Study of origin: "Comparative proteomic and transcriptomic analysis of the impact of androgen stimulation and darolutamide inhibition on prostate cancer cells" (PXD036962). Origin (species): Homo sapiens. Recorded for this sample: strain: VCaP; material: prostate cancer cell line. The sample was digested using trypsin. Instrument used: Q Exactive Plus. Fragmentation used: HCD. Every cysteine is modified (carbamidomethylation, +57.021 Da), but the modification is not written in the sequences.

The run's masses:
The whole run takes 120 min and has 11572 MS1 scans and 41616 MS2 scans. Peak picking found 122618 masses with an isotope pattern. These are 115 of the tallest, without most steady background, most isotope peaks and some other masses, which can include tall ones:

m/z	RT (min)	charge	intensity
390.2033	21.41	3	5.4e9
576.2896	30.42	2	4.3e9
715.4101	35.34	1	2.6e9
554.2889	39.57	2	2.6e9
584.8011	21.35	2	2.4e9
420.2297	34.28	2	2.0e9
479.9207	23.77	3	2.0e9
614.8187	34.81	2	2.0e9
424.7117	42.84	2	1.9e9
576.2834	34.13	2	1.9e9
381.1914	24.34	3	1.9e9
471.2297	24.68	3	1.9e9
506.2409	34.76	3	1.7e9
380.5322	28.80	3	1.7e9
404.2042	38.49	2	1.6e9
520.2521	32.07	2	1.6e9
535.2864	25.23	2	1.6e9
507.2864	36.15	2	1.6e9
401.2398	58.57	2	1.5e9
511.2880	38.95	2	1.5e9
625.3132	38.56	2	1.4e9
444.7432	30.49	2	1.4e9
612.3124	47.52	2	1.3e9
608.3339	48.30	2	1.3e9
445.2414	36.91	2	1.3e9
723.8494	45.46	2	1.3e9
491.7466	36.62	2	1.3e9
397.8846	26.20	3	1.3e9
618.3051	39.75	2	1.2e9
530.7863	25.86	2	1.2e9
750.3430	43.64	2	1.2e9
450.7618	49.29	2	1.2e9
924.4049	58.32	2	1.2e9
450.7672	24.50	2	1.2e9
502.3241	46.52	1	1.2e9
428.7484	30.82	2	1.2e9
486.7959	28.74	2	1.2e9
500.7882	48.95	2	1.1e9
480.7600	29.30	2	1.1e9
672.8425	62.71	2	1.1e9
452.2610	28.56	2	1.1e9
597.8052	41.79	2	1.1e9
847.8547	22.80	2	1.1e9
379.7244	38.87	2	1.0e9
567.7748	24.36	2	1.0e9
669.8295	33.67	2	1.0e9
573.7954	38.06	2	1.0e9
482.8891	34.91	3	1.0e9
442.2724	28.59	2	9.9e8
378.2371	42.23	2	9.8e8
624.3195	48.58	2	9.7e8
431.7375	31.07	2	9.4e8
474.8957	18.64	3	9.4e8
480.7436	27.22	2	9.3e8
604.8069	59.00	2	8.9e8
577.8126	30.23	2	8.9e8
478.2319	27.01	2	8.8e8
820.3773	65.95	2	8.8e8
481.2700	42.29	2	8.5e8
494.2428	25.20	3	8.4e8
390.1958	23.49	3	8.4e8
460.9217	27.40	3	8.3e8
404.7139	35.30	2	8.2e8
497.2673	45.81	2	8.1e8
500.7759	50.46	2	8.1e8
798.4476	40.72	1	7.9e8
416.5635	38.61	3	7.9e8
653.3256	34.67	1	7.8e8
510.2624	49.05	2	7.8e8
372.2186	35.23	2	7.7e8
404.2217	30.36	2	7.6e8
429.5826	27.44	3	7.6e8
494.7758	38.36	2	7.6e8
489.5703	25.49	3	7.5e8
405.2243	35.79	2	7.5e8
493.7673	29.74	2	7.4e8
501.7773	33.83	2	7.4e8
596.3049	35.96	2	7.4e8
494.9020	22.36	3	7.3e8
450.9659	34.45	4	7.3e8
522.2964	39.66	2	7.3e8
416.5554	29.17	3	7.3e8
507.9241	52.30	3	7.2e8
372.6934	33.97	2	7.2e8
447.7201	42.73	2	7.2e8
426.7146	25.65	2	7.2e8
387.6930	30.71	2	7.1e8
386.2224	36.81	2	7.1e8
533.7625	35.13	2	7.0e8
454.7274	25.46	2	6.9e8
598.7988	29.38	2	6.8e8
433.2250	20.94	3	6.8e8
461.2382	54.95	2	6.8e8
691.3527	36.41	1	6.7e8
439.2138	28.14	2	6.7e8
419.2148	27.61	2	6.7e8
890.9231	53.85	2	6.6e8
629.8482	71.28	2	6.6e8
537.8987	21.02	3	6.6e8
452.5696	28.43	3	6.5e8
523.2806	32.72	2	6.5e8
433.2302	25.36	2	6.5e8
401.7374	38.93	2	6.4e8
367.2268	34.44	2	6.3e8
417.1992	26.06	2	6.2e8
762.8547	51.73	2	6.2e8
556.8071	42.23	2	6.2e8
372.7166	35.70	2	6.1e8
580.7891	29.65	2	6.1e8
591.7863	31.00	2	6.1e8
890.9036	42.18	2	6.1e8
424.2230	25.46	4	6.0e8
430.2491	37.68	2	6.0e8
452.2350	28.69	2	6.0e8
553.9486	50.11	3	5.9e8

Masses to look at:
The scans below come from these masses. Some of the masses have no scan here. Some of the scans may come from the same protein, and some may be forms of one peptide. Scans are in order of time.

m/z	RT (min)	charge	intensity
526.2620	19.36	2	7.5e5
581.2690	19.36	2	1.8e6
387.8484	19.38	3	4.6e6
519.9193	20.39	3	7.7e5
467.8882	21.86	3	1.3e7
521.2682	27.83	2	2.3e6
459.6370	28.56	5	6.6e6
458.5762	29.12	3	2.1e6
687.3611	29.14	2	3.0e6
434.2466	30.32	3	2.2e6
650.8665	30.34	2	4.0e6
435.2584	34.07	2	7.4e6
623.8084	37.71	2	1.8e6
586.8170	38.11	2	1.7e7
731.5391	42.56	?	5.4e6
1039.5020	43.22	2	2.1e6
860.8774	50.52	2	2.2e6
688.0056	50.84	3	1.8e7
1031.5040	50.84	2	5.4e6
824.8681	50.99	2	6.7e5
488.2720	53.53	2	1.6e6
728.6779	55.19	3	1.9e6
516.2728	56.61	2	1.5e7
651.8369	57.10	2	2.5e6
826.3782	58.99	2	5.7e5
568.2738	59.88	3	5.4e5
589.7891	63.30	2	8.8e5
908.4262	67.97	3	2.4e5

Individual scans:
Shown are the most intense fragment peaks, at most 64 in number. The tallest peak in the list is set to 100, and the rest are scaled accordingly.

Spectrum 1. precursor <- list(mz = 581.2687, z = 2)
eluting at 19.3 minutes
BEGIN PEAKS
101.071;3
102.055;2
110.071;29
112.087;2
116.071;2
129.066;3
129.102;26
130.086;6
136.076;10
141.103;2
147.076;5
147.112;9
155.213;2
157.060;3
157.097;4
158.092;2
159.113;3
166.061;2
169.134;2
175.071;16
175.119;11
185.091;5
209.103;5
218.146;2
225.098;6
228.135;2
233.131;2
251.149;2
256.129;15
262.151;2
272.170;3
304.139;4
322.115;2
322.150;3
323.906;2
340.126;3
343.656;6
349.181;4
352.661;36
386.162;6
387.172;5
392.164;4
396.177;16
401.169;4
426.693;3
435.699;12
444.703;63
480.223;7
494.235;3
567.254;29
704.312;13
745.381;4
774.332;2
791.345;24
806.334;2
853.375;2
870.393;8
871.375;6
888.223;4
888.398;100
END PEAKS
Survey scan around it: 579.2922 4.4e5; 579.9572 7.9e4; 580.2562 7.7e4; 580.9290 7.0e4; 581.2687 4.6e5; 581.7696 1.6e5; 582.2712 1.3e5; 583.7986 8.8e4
Top hit: SSVPSHSMSSR (secure)
Peak annotations: 110.071 (imm. H), 112.087 (imm. R-17), 147.076 (a2), 157.060 (b2-18), 157.097 (internal PS-28), 158.092 (y1-17), 175.071 (b2), 175.119 (y1), 185.091 (internal PS), 225.098 (internal SH), 256.129 (b3-18), 262.151 (y2), 304.139 (internal PSH-18), 322.150 (internal PSH), 343.656 (y6-18(2+)), 349.181 (y3), 352.661 (y6(2+)), 387.172 (y7-18(2+)), 396.177 (y7(2+)), 435.699 (y8-18(2+)), 444.703 (y8(2+)), 480.223 (y4), 494.235 (y9(2+)), 567.254 (y5), 704.312 (y6), 791.345 (y7), 870.393 (y8-18), 871.375 (y8-17), 888.398 (y8)

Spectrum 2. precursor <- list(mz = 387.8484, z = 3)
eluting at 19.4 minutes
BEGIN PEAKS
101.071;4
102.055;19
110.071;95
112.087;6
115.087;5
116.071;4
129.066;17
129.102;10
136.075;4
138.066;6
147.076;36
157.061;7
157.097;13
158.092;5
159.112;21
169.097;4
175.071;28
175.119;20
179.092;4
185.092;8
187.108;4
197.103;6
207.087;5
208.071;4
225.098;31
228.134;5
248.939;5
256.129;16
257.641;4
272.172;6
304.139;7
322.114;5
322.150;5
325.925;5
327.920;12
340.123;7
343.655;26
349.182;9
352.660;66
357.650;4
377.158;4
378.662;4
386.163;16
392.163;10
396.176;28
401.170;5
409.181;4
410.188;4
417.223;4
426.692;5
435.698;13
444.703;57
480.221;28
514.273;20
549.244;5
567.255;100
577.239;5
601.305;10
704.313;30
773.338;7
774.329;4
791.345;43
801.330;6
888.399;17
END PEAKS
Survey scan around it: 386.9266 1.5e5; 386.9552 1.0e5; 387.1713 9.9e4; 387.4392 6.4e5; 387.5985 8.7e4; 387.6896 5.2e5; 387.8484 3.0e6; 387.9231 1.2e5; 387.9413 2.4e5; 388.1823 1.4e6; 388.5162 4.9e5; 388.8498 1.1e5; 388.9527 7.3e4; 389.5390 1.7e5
The same neutral mass as scan 1, at another charge and at about the same time. The peaks in common include that scan's y4, y5, y6, y6(2+), y7, y7(2+), y8 and y8(2+).
Top hit: SSVPSHSMSSR (secure)
Peak annotations: 110.071 (imm. H), 112.087 (imm. R-17), 147.076 (a2), 157.061 (b2-18), 157.097 (internal PS-28), 158.092 (y1-17), 159.112 (internal SV-28), 169.097 (internal SV-18), 175.071 (b2), 175.119 (y1), 185.092 (internal PS), 187.108 (internal SV), 197.103 (internal SH-28), 207.087 (internal SH-18), 225.098 (internal SH), 256.129 (b3-18), 304.139 (internal PSH-18), 322.150 (internal PSH), 343.655 (y6-18(2+)), 349.182 (y3), 352.660 (y6(2+)), 396.176 (y7(2+)), 409.181 (internal PSHS), 435.698 (y8-18(2+)), 444.703 (y8(2+)), 480.221 (y4), 549.244 (y5-18), 567.255 (y5), 704.313 (y6), 773.338 (y7-18), 791.345 (y7), 888.399 (y8)

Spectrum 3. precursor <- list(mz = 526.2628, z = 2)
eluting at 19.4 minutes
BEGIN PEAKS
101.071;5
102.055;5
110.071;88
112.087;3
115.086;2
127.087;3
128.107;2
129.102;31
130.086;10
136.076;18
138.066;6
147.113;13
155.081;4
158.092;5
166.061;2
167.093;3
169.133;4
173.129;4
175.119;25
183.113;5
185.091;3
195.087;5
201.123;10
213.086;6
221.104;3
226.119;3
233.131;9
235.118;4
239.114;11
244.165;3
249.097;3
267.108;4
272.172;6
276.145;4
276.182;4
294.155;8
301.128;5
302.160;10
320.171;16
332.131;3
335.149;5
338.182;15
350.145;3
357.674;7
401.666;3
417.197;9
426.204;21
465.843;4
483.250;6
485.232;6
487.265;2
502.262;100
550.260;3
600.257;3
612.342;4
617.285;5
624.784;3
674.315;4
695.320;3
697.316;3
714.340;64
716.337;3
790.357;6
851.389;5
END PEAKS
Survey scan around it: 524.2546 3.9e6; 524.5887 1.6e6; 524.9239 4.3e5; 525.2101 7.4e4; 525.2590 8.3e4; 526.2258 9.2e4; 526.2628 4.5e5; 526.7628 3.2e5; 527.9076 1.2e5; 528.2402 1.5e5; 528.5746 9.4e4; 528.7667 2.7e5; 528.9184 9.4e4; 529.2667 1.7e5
Top hit: VTHPDPTER (secure)
Peak annotations: 102.055 (imm. E), 110.071 (imm. H), 112.087 (imm. R-17), 158.092 (y1-17), 173.129 (a2), 175.119 (y1), 183.113 (b2-18), 185.091 (internal PD-28), 201.123 (b2), 213.086 (internal PD), 221.104 (internal TH-18), 235.118 (internal HP), 239.114 (internal TH), 320.171 (b3-18), 338.182 (b3), 350.145 (internal HPD), 357.674 (y6(2+)), 417.197 (y7-18(2+)), 426.204 (y7(2+)), 485.232 (y4-17), 502.262 (y4), 550.260 (b5), 600.257 (y5-17), 617.285 (y5), 697.316 (y6-17), 714.340 (y6)

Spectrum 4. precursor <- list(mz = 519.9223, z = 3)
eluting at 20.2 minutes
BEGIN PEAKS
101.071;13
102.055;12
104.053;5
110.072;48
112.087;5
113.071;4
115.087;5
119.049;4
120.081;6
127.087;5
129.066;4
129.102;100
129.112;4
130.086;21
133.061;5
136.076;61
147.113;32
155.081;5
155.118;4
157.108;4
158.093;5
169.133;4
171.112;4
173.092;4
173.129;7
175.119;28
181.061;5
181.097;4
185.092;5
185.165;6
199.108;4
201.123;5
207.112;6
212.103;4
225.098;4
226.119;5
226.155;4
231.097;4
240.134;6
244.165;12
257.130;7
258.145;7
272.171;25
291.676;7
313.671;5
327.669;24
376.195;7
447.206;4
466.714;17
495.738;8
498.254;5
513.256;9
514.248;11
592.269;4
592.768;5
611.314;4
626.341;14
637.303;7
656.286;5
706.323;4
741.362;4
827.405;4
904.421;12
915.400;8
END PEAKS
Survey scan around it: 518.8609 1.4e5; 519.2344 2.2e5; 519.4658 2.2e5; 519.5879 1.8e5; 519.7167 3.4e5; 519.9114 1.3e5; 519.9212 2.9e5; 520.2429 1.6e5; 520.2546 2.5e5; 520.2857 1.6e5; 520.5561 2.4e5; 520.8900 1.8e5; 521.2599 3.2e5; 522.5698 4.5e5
Top hit: RRPEDYDIHNSR (secure)
Peak annotations: 102.055 (imm. E), 110.072 (imm. H), 112.087 (imm. R-17), 129.112 (a1), 136.076 (imm. Y), 157.108 (b2(2+)), 158.093 (y1-17), 175.119 (y1), 257.130 (y4(2+)), 313.671 (y5(2+)), 327.669 (b5(2+)), 376.195 (y3), 466.714 (b7(2+)), 513.256 (y4), 514.248 (p-17(3+)), 626.341 (y5), 637.303 (b5-17), 741.362 (y6), 904.421 (y7), 915.400 (b7-17)

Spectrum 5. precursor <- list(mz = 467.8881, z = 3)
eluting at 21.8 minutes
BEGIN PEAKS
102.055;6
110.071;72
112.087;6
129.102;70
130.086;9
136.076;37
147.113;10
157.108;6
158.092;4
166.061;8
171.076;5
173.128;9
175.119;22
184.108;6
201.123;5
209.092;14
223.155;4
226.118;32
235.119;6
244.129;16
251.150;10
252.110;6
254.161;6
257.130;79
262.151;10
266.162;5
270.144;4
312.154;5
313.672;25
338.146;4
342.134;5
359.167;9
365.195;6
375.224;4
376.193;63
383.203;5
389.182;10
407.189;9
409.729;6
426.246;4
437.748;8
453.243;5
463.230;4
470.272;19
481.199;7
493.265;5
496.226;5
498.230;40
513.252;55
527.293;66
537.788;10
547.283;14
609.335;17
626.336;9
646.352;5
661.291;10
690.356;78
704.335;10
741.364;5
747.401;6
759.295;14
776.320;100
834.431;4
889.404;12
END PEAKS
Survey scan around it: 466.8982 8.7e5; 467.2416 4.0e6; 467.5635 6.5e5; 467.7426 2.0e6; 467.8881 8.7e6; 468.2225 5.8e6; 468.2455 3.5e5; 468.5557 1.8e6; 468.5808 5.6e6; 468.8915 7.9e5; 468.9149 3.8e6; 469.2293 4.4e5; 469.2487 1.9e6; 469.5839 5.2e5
Relative to scan 4, the neutral mass is about 156.10 Da lighter. Recurring here: scan 4's y1, y3, y4, y4(2+), y5, y5(2+) and y6.
Top hit: RPEDYDIHNSR (secure)
Peak annotations: 102.055 (imm. E), 110.071 (imm. H), 112.087 (imm. R-17), 136.076 (imm. Y), 157.108 (y1-18), 158.092 (y1-17), 175.119 (y1), 223.155 (internal IH-28), 251.150 (internal IH), 252.110 (internal HN), 254.161 (b2), 257.130 (y4(2+)), 262.151 (y2), 313.672 (y5(2+)), 359.167 (y3-17), 365.195 (b3-18), 376.193 (y3), 383.203 (b3), 481.199 (b4-17), 496.226 (y4-17), 498.230 (b4), 513.252 (y4), 626.336 (y5), 661.291 (b5), 741.364 (y6), 759.295 (b6-17), 776.320 (b6), 889.404 (b7)
Likely also present: VSTVTSPSR, charge 2, m/z 467.25; its peaks: 547.283 (y5), 646.352 (y6), 747.401 (y7), 834.431 (y8)

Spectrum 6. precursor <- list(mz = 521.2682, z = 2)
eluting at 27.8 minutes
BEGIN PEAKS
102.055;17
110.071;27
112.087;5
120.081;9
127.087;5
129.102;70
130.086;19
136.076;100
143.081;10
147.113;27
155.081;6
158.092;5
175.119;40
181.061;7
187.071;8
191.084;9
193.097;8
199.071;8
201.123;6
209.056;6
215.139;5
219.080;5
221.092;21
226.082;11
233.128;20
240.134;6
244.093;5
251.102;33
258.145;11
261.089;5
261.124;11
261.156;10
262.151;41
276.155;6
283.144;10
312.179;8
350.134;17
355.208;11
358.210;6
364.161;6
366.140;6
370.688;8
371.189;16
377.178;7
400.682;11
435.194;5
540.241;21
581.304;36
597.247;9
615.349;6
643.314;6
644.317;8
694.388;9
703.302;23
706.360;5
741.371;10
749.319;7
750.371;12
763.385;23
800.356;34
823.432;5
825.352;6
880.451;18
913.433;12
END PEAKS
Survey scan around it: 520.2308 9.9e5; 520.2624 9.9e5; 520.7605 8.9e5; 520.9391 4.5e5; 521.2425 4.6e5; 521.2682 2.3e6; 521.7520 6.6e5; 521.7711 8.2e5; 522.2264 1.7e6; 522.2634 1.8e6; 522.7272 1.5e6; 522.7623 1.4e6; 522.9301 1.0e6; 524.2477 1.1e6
Top hit: KYMETIEK (secure)
Peak annotations: 102.055 (imm. E), 129.102 (y1-18), 130.086 (y1-17), 136.076 (imm. Y), 147.113 (y1), 258.145 (y2-18), 276.155 (y2), 750.371 (y6), 913.433 (y7)

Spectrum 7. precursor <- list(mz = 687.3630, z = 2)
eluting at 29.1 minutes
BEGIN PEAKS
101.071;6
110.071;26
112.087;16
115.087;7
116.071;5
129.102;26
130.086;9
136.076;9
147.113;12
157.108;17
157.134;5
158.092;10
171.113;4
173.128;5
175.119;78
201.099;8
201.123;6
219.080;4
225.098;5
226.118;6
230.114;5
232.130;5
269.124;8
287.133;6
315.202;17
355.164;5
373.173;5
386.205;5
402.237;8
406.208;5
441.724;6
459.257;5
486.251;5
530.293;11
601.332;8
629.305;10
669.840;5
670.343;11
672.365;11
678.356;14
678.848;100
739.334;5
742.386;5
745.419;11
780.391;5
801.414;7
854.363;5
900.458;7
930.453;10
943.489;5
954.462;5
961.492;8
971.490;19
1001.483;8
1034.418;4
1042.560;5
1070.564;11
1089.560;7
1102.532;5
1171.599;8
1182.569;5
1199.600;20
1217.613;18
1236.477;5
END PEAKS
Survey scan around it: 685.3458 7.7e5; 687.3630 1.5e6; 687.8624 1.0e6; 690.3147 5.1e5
Top hit: RQQSEISAAVER (secure)
Peak annotations: 101.071 (imm. Q), 112.087 (imm. R-17), 157.108 (y1-18), 158.092 (y1-17), 171.113 (internal AV), 173.128 (internal IS-28), 175.119 (y1), 201.123 (internal IS), 230.114 (internal SAA), 287.133 (y2-17), 386.205 (y3-17), 406.208 (b7-18(2+)), 441.724 (b8-18(2+)), 486.251 (b9(2+)), 629.305 (b5), 678.356 (p-18(2+)), 678.848 (p-17(2+)), 742.386 (b6), 745.419 (y7), 900.458 (b8), 943.489 (y9-18), 954.462 (b9-17), 961.492 (y9), 971.490 (b9), 1042.560 (a10), 1070.564 (b10), 1089.560 (y10), 1182.569 (b11-17), 1199.600 (b11), 1217.613 (y11)
Likely also present: GDVTAEEAAGASPAK, charge 2, m/z 687.33; its peaks: 147.113 (y1), 315.202 (y3), 373.173 (b4), 402.237 (y4), 530.293 (y6), 601.332 (y7), 672.365 (y8), 801.414 (y9), 930.453 (y10)

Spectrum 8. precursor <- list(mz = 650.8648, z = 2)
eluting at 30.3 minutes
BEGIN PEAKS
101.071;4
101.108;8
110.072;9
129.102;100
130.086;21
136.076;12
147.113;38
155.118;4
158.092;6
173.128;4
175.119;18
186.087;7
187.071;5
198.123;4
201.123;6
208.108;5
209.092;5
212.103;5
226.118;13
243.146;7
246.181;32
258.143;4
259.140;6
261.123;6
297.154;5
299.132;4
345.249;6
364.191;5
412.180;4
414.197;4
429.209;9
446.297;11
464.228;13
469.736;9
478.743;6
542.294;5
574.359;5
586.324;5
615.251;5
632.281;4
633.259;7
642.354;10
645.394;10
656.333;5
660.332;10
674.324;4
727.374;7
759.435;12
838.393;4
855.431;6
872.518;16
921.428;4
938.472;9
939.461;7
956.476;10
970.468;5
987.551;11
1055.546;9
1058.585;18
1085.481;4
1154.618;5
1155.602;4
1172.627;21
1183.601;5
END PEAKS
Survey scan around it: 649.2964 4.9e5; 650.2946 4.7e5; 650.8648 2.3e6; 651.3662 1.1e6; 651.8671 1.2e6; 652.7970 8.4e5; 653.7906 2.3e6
Top hit: KNADLNAQTVVK (secure)
Peak annotations: 101.071 (imm. Q), 101.108 (a1), 129.102 (y1-18), 130.086 (y1-17), 147.113 (y1), 158.092 (internal NA-28), 173.128 (internal TV-28), 186.087 (internal NA), 187.071 (internal AD), 201.123 (internal TV), 226.118 (b2-17), 243.146 (b2), 246.181 (y2), 297.154 (b3-17), 345.249 (y3), 364.191 (b7(2+)), 412.180 (b4-17), 414.197 (internal NADL), 429.209 (b4), 446.297 (y4), 469.736 (b9-18(2+)), 478.743 (b9(2+)), 542.294 (b5), 574.359 (y5), 642.354 (p-17(2+)), 645.394 (y6), 656.333 (b6), 727.374 (b7), 759.435 (y7), 855.431 (b8), 872.518 (y8), 938.472 (b9-18), 939.461 (b9-17), 956.476 (b9), 987.551 (y9), 1055.546 (b10), 1058.585 (y10), 1154.618 (b11), 1155.602 (y11-17), 1172.627 (y11)

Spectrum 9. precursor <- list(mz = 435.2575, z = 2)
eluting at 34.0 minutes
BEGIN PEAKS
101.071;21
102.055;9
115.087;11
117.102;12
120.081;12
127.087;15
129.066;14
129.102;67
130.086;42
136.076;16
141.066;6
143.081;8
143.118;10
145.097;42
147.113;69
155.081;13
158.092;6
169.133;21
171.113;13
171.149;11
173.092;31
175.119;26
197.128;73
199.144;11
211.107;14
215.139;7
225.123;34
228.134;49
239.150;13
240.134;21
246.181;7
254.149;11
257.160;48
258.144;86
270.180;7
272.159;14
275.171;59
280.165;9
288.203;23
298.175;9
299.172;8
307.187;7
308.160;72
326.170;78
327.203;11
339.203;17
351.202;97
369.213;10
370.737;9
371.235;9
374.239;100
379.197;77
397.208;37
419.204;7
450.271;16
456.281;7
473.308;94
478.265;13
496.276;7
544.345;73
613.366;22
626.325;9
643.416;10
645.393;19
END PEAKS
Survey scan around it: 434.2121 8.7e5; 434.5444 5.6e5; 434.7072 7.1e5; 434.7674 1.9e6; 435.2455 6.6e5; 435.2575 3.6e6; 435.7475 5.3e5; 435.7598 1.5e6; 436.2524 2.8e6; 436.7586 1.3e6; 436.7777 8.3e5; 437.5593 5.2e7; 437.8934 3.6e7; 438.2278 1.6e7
Top hit: E(-18.01)LTAVVQK (favoured); else ELT(-18.01)AVVQK (outside chance)
Peak annotations, assuming the first: 101.071 (imm. Q), 129.102 (y1-18), 130.086 (y1-17), 143.118 (internal AV-28), 145.097 (internal TA-28), 147.113 (y1), 155.081 (internal TA-18), 171.113 (internal AV), 171.149 (internal VV-28), 173.092 (internal TA), 197.128 (a2), 199.144 (internal VV), 215.139 (internal LT), 225.123 (b2), 228.134 (internal VQ), 254.149 (internal TAV-18), 257.160 (y2-18), 258.144 (y2-17), 270.180 (internal AVV), 272.159 (internal TAV), 275.171 (y2), 298.175 (a3), 308.160 (b3-18), 326.170 (b3), 327.203 (internal VVQ), 369.213 (a4), 370.737 (y7-18(2+)), 374.239 (y3), 379.197 (b4-18), 397.208 (b4), 456.281 (y4-17), 473.308 (y4), 478.265 (b5-18), 496.276 (b5), 544.345 (y5), 645.393 (y6)

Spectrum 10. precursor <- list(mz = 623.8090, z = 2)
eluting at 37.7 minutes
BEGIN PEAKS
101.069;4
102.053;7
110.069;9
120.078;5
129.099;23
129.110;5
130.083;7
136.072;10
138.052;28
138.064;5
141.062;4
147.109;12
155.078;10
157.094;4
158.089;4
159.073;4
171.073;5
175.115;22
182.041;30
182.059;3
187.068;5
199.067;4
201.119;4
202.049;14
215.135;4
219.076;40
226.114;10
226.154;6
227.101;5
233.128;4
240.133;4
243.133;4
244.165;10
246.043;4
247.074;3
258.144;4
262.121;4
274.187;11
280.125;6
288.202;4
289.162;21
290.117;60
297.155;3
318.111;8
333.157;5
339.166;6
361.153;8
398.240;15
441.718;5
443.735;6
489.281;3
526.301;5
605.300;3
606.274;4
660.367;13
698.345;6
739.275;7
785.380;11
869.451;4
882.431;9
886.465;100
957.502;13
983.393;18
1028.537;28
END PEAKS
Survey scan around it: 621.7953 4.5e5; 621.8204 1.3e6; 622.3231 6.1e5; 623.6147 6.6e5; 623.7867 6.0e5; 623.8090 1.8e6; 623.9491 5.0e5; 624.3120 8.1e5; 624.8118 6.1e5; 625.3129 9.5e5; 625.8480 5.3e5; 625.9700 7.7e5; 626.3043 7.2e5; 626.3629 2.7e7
Top hit: AM(+15.99)AAPESGLEVR (probable)
Peak annotations: 227.101 (internal PE), 240.133 (internal AAP), 243.133 (internal LE), 258.144 (internal SGL), 262.121 (a3), 274.187 (y2), 290.117 (b3), 297.155 (b4-64), 333.157 (a4), 361.153 (b4), 443.735 (y8(2+)), 660.367 (y6), 886.465 (y8), 957.502 (y9), 1028.537 (y10)

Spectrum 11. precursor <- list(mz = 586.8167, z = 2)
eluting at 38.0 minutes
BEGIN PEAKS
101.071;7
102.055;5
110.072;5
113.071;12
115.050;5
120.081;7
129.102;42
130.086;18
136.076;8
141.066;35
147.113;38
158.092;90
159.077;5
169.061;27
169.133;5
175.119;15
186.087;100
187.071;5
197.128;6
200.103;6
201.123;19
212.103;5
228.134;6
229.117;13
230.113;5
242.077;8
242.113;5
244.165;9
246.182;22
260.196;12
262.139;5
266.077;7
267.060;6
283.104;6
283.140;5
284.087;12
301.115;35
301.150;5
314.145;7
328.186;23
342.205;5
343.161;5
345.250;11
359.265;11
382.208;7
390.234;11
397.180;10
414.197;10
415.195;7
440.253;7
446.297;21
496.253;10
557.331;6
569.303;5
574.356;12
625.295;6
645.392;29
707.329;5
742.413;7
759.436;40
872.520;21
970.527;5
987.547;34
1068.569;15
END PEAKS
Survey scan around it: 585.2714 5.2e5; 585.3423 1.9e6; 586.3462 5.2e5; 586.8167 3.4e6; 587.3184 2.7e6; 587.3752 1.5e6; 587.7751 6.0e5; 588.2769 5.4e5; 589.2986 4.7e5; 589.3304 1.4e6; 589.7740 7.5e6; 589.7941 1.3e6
Against scan 8, the neutral mass is about 128.10 Da lighter. Recurring here: that scan's y2, y3, y4, y5, y6, y7, y8 and y9. Moved by the same mass: scan 8's b4 to 301.115 (b3 here), b5 to 414.197 (b4 here).
Top hit: NADLNAQTVVK (secure)
Peak annotations: 101.071 (imm. Q), 129.102 (y1-18), 130.086 (y1-17), 147.113 (y1), 158.092 (a2), 159.077 (internal AD-28), 169.061 (b2-17), 186.087 (b2), 187.071 (internal AD), 200.103 (internal AQ), 201.123 (internal TV), 212.103 (internal QT-18), 228.134 (internal LN), 229.117 (internal DL), 230.113 (internal QT), 246.182 (y2), 283.104 (b3-18), 283.140 (internal AQT-18), 284.087 (b3-17), 301.115 (b3), 301.150 (internal AQT), 314.145 (internal NAQ), 343.161 (internal DLN), 345.250 (y3), 414.197 (b4), 415.195 (internal NAQT), 446.297 (y4), 557.331 (y5-17), 574.356 (y5), 645.392 (y6), 742.413 (y7-17), 759.436 (y7), 872.520 (y8), 970.527 (y9-17), 987.547 (y9)

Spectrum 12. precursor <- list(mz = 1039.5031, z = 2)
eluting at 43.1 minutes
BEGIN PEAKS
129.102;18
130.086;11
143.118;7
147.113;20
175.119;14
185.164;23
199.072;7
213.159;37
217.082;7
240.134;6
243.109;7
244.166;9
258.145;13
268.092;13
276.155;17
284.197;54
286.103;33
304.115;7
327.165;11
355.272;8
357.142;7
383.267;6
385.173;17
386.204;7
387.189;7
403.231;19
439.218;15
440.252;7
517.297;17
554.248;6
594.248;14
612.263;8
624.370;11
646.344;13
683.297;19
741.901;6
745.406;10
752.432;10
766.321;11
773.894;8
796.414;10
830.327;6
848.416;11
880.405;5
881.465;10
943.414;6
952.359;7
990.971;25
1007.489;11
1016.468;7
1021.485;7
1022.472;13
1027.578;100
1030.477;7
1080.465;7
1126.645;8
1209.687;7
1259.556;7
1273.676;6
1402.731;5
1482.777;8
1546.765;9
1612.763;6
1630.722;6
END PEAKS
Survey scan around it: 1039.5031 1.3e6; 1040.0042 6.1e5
Top hit: DTSVEGSEM(+15.99)VPGKVELQEK (secure)
Peak annotations: 129.102 (y1-18), 130.086 (y1-17), 147.113 (y1), 199.072 (b2-18), 217.082 (b2), 258.145 (y2-18), 276.155 (y2), 286.103 (b3-18), 304.115 (b3), 385.173 (b4-18), 386.204 (y3-18), 387.189 (y3-17), 517.297 (y4), 624.370 (internal PGKVEL), 646.344 (y5), 745.406 (y6), 773.894 (y14(2+)), 952.359 (b9), 1027.578 (y9), 1030.477 (p-18(2+)), 1126.645 (y10), 1209.687 (y11-64), 1273.676 (y11), 1402.731 (y12), 1482.777 (y14-64), 1546.765 (y14)

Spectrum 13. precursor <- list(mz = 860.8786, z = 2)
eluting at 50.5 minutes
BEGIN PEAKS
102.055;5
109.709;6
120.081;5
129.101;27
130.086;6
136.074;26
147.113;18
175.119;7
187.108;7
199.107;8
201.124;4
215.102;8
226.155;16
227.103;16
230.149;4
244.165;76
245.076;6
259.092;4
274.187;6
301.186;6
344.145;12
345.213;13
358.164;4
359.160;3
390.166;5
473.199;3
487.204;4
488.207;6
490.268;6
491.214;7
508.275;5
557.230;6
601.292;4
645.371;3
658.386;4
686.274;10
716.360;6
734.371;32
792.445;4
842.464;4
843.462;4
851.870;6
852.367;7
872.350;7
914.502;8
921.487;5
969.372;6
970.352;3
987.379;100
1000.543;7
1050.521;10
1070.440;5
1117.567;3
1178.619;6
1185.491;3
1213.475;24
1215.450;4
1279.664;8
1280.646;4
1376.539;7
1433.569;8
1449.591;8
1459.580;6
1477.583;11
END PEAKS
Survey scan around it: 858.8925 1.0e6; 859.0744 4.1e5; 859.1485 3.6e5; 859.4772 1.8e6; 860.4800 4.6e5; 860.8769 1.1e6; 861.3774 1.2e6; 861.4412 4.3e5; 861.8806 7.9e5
Top hit: (+27.99)-NREEEWDPEYTPK (favoured)
Peak annotations: 102.055 (imm. E), 129.101 (y1-18), 130.086 (y1-17), 136.074 (imm. Y), 147.113 (y1), 199.107 (internal TP), 226.155 (y2-18), 227.103 (internal PE), 244.165 (y2), 259.092 (internal EE), 345.213 (y3), 390.166 (internal PEY), 490.268 (y4-18), 491.214 (internal PEYT), 508.275 (y4), 557.230 (b4), 686.274 (b5), 716.360 (y6-18), 734.371 (y6), 851.870 (p-18(2+)), 852.367 (p-17(2+)), 872.350 (b6), 969.372 (b7-18), 970.352 (b7-17), 987.379 (b7), 1213.475 (b9), 1376.539 (b10), 1449.591 (a11), 1459.580 (b11-18), 1477.583 (b11)

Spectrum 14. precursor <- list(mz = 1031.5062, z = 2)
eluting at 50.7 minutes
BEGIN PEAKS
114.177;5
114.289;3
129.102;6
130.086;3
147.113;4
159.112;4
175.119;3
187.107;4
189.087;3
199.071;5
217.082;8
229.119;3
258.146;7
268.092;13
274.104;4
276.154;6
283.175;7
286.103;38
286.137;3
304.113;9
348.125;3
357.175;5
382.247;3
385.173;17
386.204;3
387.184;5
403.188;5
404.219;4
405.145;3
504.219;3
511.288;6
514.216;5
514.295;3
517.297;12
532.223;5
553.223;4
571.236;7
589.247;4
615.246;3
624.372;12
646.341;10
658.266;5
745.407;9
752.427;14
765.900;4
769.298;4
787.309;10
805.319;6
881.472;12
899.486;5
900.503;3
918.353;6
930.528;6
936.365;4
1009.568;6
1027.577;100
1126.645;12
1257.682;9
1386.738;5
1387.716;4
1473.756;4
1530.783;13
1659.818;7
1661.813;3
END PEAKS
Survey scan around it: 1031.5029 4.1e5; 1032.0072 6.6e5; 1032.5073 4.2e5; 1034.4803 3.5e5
Against scan 12, the neutral mass is about 15.99 Da lighter. The peaks in common include that scan's b3, y1, y2, y4, y5, y6, y9 and y10. Shifted by that mass, divided by the ion's charge: that scan's b9 to 936.365, y11 to 1257.682, y12 to 1386.738, y14 to 1530.783, y14(2+) to 765.900.
Top hit: DTSVEGSEMVPGKVELQEK (secure)
Peak annotations: 129.102 (y1-18), 130.086 (y1-17), 147.113 (y1), 159.112 (internal SV-28), 187.107 (internal SV), 189.087 (a2), 199.071 (b2-18), 217.082 (b2), 229.119 (internal VE), 258.146 (y2-18), 274.104 (internal EGS), 276.154 (y2), 283.175 (internal PGK), 286.103 (b3-18), 286.137 (internal VEG), 304.113 (b3), 348.125 (internal SEM), 382.247 (internal VPGK), 385.173 (b4-18), 386.204 (y3-18), 387.184 (y3-17), 403.188 (b4), 404.219 (y3), 405.145 (internal GSEM), 511.288 (internal PGKVE), 514.216 (b5-18), 514.295 (y9(2+)), 517.297 (y4), 532.223 (b5), 571.236 (b6-18), 589.247 (b6), 624.372 (internal PGKVEL), 646.341 (y5), 658.266 (b7-18), 745.407 (y6), 765.900 (y14(2+)), 787.309 (b8-18), 805.319 (b8), 918.353 (b9-18), 930.528 (y8), 936.365 (b9), 1009.568 (y9-18), 1027.577 (y9), 1126.645 (y10), 1257.682 (y11), 1386.738 (y12), 1473.756 (y13), 1530.783 (y14), 1659.818 (y15)

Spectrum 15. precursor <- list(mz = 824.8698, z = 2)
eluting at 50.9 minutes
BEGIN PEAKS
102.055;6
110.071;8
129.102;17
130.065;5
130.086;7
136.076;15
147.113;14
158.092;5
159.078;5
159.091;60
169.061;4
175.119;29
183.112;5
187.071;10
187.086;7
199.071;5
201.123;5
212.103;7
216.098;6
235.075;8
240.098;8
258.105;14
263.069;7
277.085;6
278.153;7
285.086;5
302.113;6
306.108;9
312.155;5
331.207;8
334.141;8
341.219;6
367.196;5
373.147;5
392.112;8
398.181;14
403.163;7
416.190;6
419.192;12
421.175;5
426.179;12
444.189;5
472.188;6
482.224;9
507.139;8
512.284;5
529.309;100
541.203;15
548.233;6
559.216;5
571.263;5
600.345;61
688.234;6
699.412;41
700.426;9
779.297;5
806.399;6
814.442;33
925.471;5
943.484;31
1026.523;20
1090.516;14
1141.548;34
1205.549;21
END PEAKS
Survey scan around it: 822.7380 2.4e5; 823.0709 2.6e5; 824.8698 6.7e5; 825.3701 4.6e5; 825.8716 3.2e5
Top hit: EGAWDM(+15.99)EDVAPTGVR (secure)
Peak annotations: 102.055 (a1), 158.092 (y1-17), 159.078 (a2), 159.091 (imm. W), 169.061 (b2-18), 175.119 (y1), 187.071 (b2), 235.075 (internal DM(+15.99)-28), 240.098 (b3-18), 258.105 (b3), 263.069 (internal DM(+15.99)), 277.085 (internal M(+15.99)E), 302.113 (internal WD), 331.207 (y3), 373.147 (internal AWD), 392.112 (internal DM(+15.99)E), 416.190 (a4), 426.179 (b4-18), 444.189 (b4), 507.139 (internal DM(+15.99)ED), 512.284 (y5-17), 529.309 (y5), 541.203 (b5-18), 559.216 (b5), 600.345 (y6), 688.234 (b6-18), 699.412 (y7), 814.442 (y8), 925.471 (y9-18), 943.484 (y9), 1026.523 (y10-64), 1090.516 (y10), 1141.548 (y11-64), 1205.549 (y11)

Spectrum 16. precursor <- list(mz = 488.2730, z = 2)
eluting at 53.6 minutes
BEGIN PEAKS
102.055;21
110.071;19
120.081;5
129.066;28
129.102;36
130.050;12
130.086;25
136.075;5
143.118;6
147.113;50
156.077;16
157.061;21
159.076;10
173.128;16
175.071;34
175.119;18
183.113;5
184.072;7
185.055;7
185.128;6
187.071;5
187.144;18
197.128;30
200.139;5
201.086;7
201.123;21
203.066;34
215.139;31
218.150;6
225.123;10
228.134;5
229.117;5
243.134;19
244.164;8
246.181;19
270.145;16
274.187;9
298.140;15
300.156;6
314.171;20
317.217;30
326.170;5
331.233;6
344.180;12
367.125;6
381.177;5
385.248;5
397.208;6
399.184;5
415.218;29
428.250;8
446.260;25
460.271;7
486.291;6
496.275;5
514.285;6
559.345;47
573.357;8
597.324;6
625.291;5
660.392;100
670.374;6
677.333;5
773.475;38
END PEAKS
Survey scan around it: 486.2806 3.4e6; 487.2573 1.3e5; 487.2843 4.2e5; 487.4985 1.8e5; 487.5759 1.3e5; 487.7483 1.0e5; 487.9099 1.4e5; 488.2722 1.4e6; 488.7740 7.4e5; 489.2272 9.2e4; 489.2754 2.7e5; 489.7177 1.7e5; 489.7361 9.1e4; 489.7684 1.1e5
Top hit: DSITLLDAK (secure)
Peak annotations: 129.102 (y1-18), 130.086 (y1-17), 147.113 (y1), 159.076 (internal DA-28), 175.071 (a2), 185.055 (b2-18), 187.071 (internal DA), 187.144 (internal IT-28), 197.128 (internal IT-18), 200.139 (y2-18), 201.123 (y2-17), 203.066 (b2), 215.139 (internal IT), 218.150 (y2), 229.117 (internal LD), 298.140 (b3-18), 300.156 (internal LDA), 399.184 (b4-18), 428.250 (y4-18), 446.260 (y4), 559.345 (y5), 660.392 (y6), 773.475 (y7)

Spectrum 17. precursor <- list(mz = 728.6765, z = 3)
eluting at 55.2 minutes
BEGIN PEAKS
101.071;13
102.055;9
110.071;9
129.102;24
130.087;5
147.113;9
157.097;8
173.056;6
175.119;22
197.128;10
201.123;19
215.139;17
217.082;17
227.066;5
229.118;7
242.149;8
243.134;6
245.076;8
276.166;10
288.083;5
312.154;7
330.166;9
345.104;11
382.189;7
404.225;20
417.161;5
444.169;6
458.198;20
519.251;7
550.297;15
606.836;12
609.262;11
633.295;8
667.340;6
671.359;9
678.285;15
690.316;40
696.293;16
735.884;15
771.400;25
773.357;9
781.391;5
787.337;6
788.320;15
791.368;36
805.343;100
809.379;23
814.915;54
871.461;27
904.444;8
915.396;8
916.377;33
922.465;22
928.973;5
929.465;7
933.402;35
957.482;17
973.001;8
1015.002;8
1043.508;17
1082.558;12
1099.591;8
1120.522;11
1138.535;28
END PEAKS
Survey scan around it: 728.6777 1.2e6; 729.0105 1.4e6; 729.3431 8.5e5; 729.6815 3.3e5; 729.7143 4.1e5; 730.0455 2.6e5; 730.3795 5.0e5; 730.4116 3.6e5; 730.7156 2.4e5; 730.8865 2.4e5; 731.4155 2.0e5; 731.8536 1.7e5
Top hit: EDVQHSIITDLQN(+0.98)GNDQTR (secure)
Peak annotations: 101.071 (imm. Q), 102.055 (a1), 110.071 (imm. H), 173.056 (internal N(+0.98)G), 175.119 (y1), 197.128 (internal IT-18), 201.123 (internal SI), 215.139 (internal IT), 217.082 (a2), 227.066 (b2-18), 229.118 (internal DL), 242.149 (internal LQ), 245.076 (b2), 276.166 (y2), 312.154 (internal ITD-18), 330.166 (internal ITD), 404.225 (y3), 458.198 (y8-18(2+)), 519.251 (y4), 609.262 (b5), 633.295 (y5), 678.285 (b6-18), 690.316 (y6), 696.293 (b6), 787.337 (y7-18), 788.320 (y7-17), 791.368 (b7-18), 805.343 (y7), 809.379 (b7), 904.444 (b8-18), 915.396 (y8-18), 916.377 (y8-17), 922.465 (b8), 933.402 (y8), 1120.522 (b10-18), 1138.535 (b10)

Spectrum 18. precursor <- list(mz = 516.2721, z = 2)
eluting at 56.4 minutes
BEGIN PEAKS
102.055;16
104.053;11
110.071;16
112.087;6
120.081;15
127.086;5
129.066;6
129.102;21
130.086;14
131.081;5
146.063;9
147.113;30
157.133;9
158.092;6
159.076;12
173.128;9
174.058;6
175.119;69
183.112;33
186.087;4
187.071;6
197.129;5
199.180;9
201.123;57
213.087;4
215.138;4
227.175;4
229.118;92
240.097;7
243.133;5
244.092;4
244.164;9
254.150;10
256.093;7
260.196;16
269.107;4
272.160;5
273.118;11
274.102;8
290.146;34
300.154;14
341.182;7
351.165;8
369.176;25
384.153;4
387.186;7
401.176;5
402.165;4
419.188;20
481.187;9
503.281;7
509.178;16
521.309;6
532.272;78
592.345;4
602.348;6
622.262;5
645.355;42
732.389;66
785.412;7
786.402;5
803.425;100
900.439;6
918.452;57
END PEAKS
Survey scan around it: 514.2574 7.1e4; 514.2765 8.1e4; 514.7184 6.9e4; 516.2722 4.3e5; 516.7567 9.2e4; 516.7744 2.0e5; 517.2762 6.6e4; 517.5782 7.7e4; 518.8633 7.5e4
Top hit: LDASILEDR (secure)
Peak annotations: 102.055 (imm. E), 112.087 (imm. R-17), 131.081 (internal AS-28), 158.092 (y1-17), 159.076 (internal AS), 175.119 (y1), 187.071 (internal DA), 199.180 (internal IL-28), 201.123 (a2), 215.138 (internal LE-28), 227.175 (internal IL), 229.118 (b2), 243.133 (internal LE), 256.093 (internal DAS-18), 272.160 (a3), 273.118 (y2-17), 274.102 (internal DAS), 290.146 (y2), 300.154 (b3), 369.176 (b4-18), 387.186 (b4), 401.176 (y3-18), 402.165 (y3-17), 419.188 (y3), 532.272 (y4), 645.355 (y5), 732.389 (y6), 785.412 (y7-18), 786.402 (y7-17), 803.425 (y7), 900.439 (y8-18), 918.452 (y8)

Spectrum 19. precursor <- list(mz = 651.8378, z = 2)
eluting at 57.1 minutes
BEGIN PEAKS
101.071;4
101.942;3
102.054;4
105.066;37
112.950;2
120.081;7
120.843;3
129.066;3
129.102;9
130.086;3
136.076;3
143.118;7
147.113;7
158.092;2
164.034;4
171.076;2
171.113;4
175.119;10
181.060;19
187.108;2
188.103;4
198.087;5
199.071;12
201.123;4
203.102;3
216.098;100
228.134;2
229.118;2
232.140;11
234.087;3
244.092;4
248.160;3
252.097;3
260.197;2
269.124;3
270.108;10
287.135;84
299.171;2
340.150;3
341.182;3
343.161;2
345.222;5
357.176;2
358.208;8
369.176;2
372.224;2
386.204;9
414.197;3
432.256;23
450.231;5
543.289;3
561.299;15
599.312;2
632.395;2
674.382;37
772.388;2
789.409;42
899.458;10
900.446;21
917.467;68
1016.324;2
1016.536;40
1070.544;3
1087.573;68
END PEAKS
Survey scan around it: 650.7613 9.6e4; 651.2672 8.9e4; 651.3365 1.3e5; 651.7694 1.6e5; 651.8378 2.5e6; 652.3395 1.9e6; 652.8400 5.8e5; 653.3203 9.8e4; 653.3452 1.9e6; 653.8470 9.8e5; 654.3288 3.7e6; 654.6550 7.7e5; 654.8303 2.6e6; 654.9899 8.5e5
Top hit: SQAVQDLESLGR (secure)
Peak annotations: 101.071 (imm. Q), 102.054 (imm. E), 143.118 (internal AV-28), 158.092 (y1-17), 171.113 (internal AV), 175.119 (y1), 188.103 (a2), 198.087 (b2-18), 199.071 (b2-17), 201.123 (internal SL), 216.098 (b2), 228.134 (internal VQ), 229.118 (internal DL), 232.140 (y2), 244.092 (internal QD), 269.124 (b3-18), 270.108 (b3-17), 287.135 (b3), 299.171 (internal QAV), 343.161 (internal VQD), 345.222 (y3), 357.176 (internal QDL), 358.208 (a4), 369.176 (b4-17), 386.204 (b4), 414.197 (internal AVQD), 432.256 (y4), 450.231 (y8-18(2+)), 543.289 (y5-18), 561.299 (y5), 599.312 (y11-18(2+)), 674.382 (y6), 772.388 (y7-17), 789.409 (y7), 899.458 (y8-18), 900.446 (y8-17), 917.467 (y8), 1016.536 (y9), 1070.544 (y10-17), 1087.573 (y10)

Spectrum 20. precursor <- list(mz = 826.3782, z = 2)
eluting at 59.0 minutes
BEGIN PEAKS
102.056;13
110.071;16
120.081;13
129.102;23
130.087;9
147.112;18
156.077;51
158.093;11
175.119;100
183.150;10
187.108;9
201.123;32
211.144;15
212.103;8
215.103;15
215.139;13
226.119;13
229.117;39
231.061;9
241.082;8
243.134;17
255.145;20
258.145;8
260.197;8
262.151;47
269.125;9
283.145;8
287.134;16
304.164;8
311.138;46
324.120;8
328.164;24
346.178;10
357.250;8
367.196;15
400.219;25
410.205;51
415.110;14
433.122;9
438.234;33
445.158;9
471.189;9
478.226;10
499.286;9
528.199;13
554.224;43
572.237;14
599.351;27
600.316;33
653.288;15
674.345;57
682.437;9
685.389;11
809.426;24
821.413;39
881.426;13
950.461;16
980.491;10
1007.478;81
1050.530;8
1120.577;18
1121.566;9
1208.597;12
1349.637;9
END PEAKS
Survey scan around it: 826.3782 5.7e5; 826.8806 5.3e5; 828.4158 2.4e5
Top hit: VDDDSLGEFPVTN(+0.98)SR (secure)
Peak annotations: 102.056 (imm. E), 120.081 (imm. F), 158.093 (y1-17), 175.119 (y1), 187.108 (a2), 215.103 (b2), 258.145 (internal SLG), 262.151 (y2), 433.122 (internal DDDS), 445.158 (b4), 478.226 (y4), 674.345 (y6), 821.413 (y7), 950.461 (y8), 1007.478 (y9), 1120.577 (y10)

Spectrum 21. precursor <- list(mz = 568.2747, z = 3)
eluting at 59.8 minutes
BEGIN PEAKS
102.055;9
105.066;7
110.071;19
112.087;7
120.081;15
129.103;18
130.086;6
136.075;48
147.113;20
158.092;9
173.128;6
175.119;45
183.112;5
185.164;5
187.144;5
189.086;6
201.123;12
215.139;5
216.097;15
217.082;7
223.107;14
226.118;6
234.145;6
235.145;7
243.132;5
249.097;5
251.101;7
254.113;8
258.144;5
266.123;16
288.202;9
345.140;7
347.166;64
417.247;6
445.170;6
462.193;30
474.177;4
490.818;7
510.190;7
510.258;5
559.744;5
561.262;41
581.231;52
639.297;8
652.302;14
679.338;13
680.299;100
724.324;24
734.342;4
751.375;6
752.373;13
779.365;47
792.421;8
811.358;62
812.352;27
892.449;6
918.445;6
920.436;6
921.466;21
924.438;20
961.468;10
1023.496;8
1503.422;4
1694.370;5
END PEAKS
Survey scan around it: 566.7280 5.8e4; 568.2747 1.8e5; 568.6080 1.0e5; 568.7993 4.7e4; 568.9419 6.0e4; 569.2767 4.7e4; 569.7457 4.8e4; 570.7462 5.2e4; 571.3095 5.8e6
Top hit: HQDEAVVLSYVN(+0.98)GDR (secure)
Peak annotations: 102.055 (imm. E), 110.071 (imm. H), 112.087 (imm. R-17), 136.075 (imm. Y), 158.092 (y1-17), 173.128 (internal LS-28), 175.119 (y1), 183.112 (internal LS-18), 201.123 (internal LS), 223.107 (internal SY-28), 249.097 (b2-17), 251.101 (internal SY), 266.123 (b2), 347.166 (y3), 445.170 (y4-17), 462.193 (y4), 510.190 (b4), 561.262 (y5), 581.231 (b5), 652.302 (a6), 680.299 (b6), 724.324 (y6), 751.375 (a7), 779.365 (b7), 811.358 (y7), 892.449 (b8), 924.438 (y8), 961.468 (b9-18), 1023.496 (y9)

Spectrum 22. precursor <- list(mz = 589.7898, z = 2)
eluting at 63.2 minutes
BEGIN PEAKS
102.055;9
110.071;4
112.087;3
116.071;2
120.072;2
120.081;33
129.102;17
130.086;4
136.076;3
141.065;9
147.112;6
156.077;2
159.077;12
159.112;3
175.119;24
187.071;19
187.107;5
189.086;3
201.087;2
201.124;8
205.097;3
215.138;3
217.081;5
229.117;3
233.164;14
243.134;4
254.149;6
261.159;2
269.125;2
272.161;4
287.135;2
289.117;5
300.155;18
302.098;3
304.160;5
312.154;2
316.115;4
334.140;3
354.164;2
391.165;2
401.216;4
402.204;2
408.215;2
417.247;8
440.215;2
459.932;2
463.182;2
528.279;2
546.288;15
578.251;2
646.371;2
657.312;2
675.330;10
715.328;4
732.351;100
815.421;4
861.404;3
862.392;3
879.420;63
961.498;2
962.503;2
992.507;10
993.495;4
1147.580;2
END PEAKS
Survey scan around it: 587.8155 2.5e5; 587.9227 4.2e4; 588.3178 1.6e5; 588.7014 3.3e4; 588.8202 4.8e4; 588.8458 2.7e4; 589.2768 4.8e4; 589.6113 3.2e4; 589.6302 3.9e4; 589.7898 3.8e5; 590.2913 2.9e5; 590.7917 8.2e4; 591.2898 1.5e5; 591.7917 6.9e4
Top hit: ADLFGEELER (secure)
Peak annotations: 102.055 (imm. E), 112.087 (imm. R-17), 120.081 (imm. F), 159.077 (a2), 175.119 (y1), 187.071 (b2), 201.124 (internal DL-28), 205.097 (internal FG), 215.138 (internal EL-28), 229.117 (internal DL), 233.164 (internal LF-28), 243.134 (internal EL), 261.159 (internal LF), 272.161 (a3), 287.135 (y2-17), 300.155 (b3), 304.160 (y2), 316.115 (internal GEE), 334.140 (internal FGE), 417.247 (y3), 440.215 (y7(2+)), 463.182 (internal FGEE), 528.279 (y4-18), 546.288 (y4), 675.330 (y5), 715.328 (y6-17), 732.351 (y6), 861.404 (y7-18), 862.392 (y7-17), 879.420 (y7), 992.507 (y8)

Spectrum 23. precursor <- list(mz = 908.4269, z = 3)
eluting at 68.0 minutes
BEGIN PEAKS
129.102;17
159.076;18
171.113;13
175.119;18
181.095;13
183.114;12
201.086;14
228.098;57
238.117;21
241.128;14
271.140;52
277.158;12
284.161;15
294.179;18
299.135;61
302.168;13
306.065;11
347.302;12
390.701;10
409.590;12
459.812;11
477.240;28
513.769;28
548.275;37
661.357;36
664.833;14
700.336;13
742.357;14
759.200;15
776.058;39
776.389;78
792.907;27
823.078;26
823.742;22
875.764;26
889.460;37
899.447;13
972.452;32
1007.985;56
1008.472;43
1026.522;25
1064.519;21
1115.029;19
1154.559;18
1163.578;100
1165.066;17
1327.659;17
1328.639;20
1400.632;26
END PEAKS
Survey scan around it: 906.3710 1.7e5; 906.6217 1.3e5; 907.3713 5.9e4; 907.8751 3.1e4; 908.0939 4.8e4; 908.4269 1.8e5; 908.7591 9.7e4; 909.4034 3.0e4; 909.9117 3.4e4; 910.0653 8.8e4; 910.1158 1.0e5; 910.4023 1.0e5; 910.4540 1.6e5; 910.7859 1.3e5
Top hit: unknown

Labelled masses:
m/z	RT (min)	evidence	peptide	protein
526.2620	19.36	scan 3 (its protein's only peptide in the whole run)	VTHPDPTER	TMEM79 (rests on one peptide)
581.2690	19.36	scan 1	SSVPSHSMSSR	DLGAP4
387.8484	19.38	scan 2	SSVPSHSMSSR	DLGAP4
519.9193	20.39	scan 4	RRPEDYDIHNSR	YTHDC1
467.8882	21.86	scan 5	RPEDYDIHNSR	YTHDC1
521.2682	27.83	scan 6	KYMETIEK	PPP1R21
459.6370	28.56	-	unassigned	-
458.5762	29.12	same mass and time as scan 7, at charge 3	RQQSEISAAVER	PRRC2C
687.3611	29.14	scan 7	RQQSEISAAVER	PRRC2C
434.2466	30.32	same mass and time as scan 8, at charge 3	KNADLNAQTVVK	PRRC2C
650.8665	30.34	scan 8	KNADLNAQTVVK	PRRC2C
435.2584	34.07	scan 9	E(-18.01)LTAVVQK (site uncertain)	RPS3
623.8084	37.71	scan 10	AM(+15.99)AAPESGLEVR	DVL2
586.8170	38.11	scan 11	NADLNAQTVVK	PRRC2C
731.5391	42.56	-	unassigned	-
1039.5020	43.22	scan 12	DTSVEGSEM(+15.99)VPGKVELQEK	RCC1
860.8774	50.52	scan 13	(+27.99)-NREEEWDPEYTPK (uncertain)	THRAP3, if the peptide is right
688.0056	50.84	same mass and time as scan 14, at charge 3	DTSVEGSEMVPGKVELQEK	RCC1
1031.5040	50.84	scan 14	DTSVEGSEMVPGKVELQEK	RCC1
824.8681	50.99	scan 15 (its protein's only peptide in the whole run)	EGAWDM(+15.99)EDVAPTGVR	PHRF1 (rests on one peptide)
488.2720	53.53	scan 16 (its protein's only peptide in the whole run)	DSITLLDAK	MTBP (rests on one peptide)
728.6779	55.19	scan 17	EDVQHSIITDLQN(+0.98)GNDQTR	POLD1
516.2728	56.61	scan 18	LDASILEDR	DPF2
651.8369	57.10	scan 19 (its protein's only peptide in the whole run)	SQAVQDLESLGR	ZZZ3 (rests on one peptide)
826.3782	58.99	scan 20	VDDDSLGEFPVTN(+0.98)SR	DPF2
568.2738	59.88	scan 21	HQDEAVVLSYVN(+0.98)GDR	IGF2R
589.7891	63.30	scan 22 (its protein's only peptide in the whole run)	ADLFGEELER	TOB2 (rests on one peptide)
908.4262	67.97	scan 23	unassigned	-

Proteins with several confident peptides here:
- Scans 4 and 5: 2 peptides of YTH domain-containing protein 1 (YTHDC1, Q96MU7). These scans cover residues 535-546 of its 727 residues.
- Scans 7, 8 and 11: 3 peptides of Protein PRRC2C (PRRC2C, Q9Y520). These scans cover residues 450-461 and 1515-1526 of its 2896 residues.
- Scans 18 and 20: 2 peptides of Zinc finger protein ubi-d4 (DPF2, Q92785). These scans cover residues 138-152 and 197-205 of its 391 residues.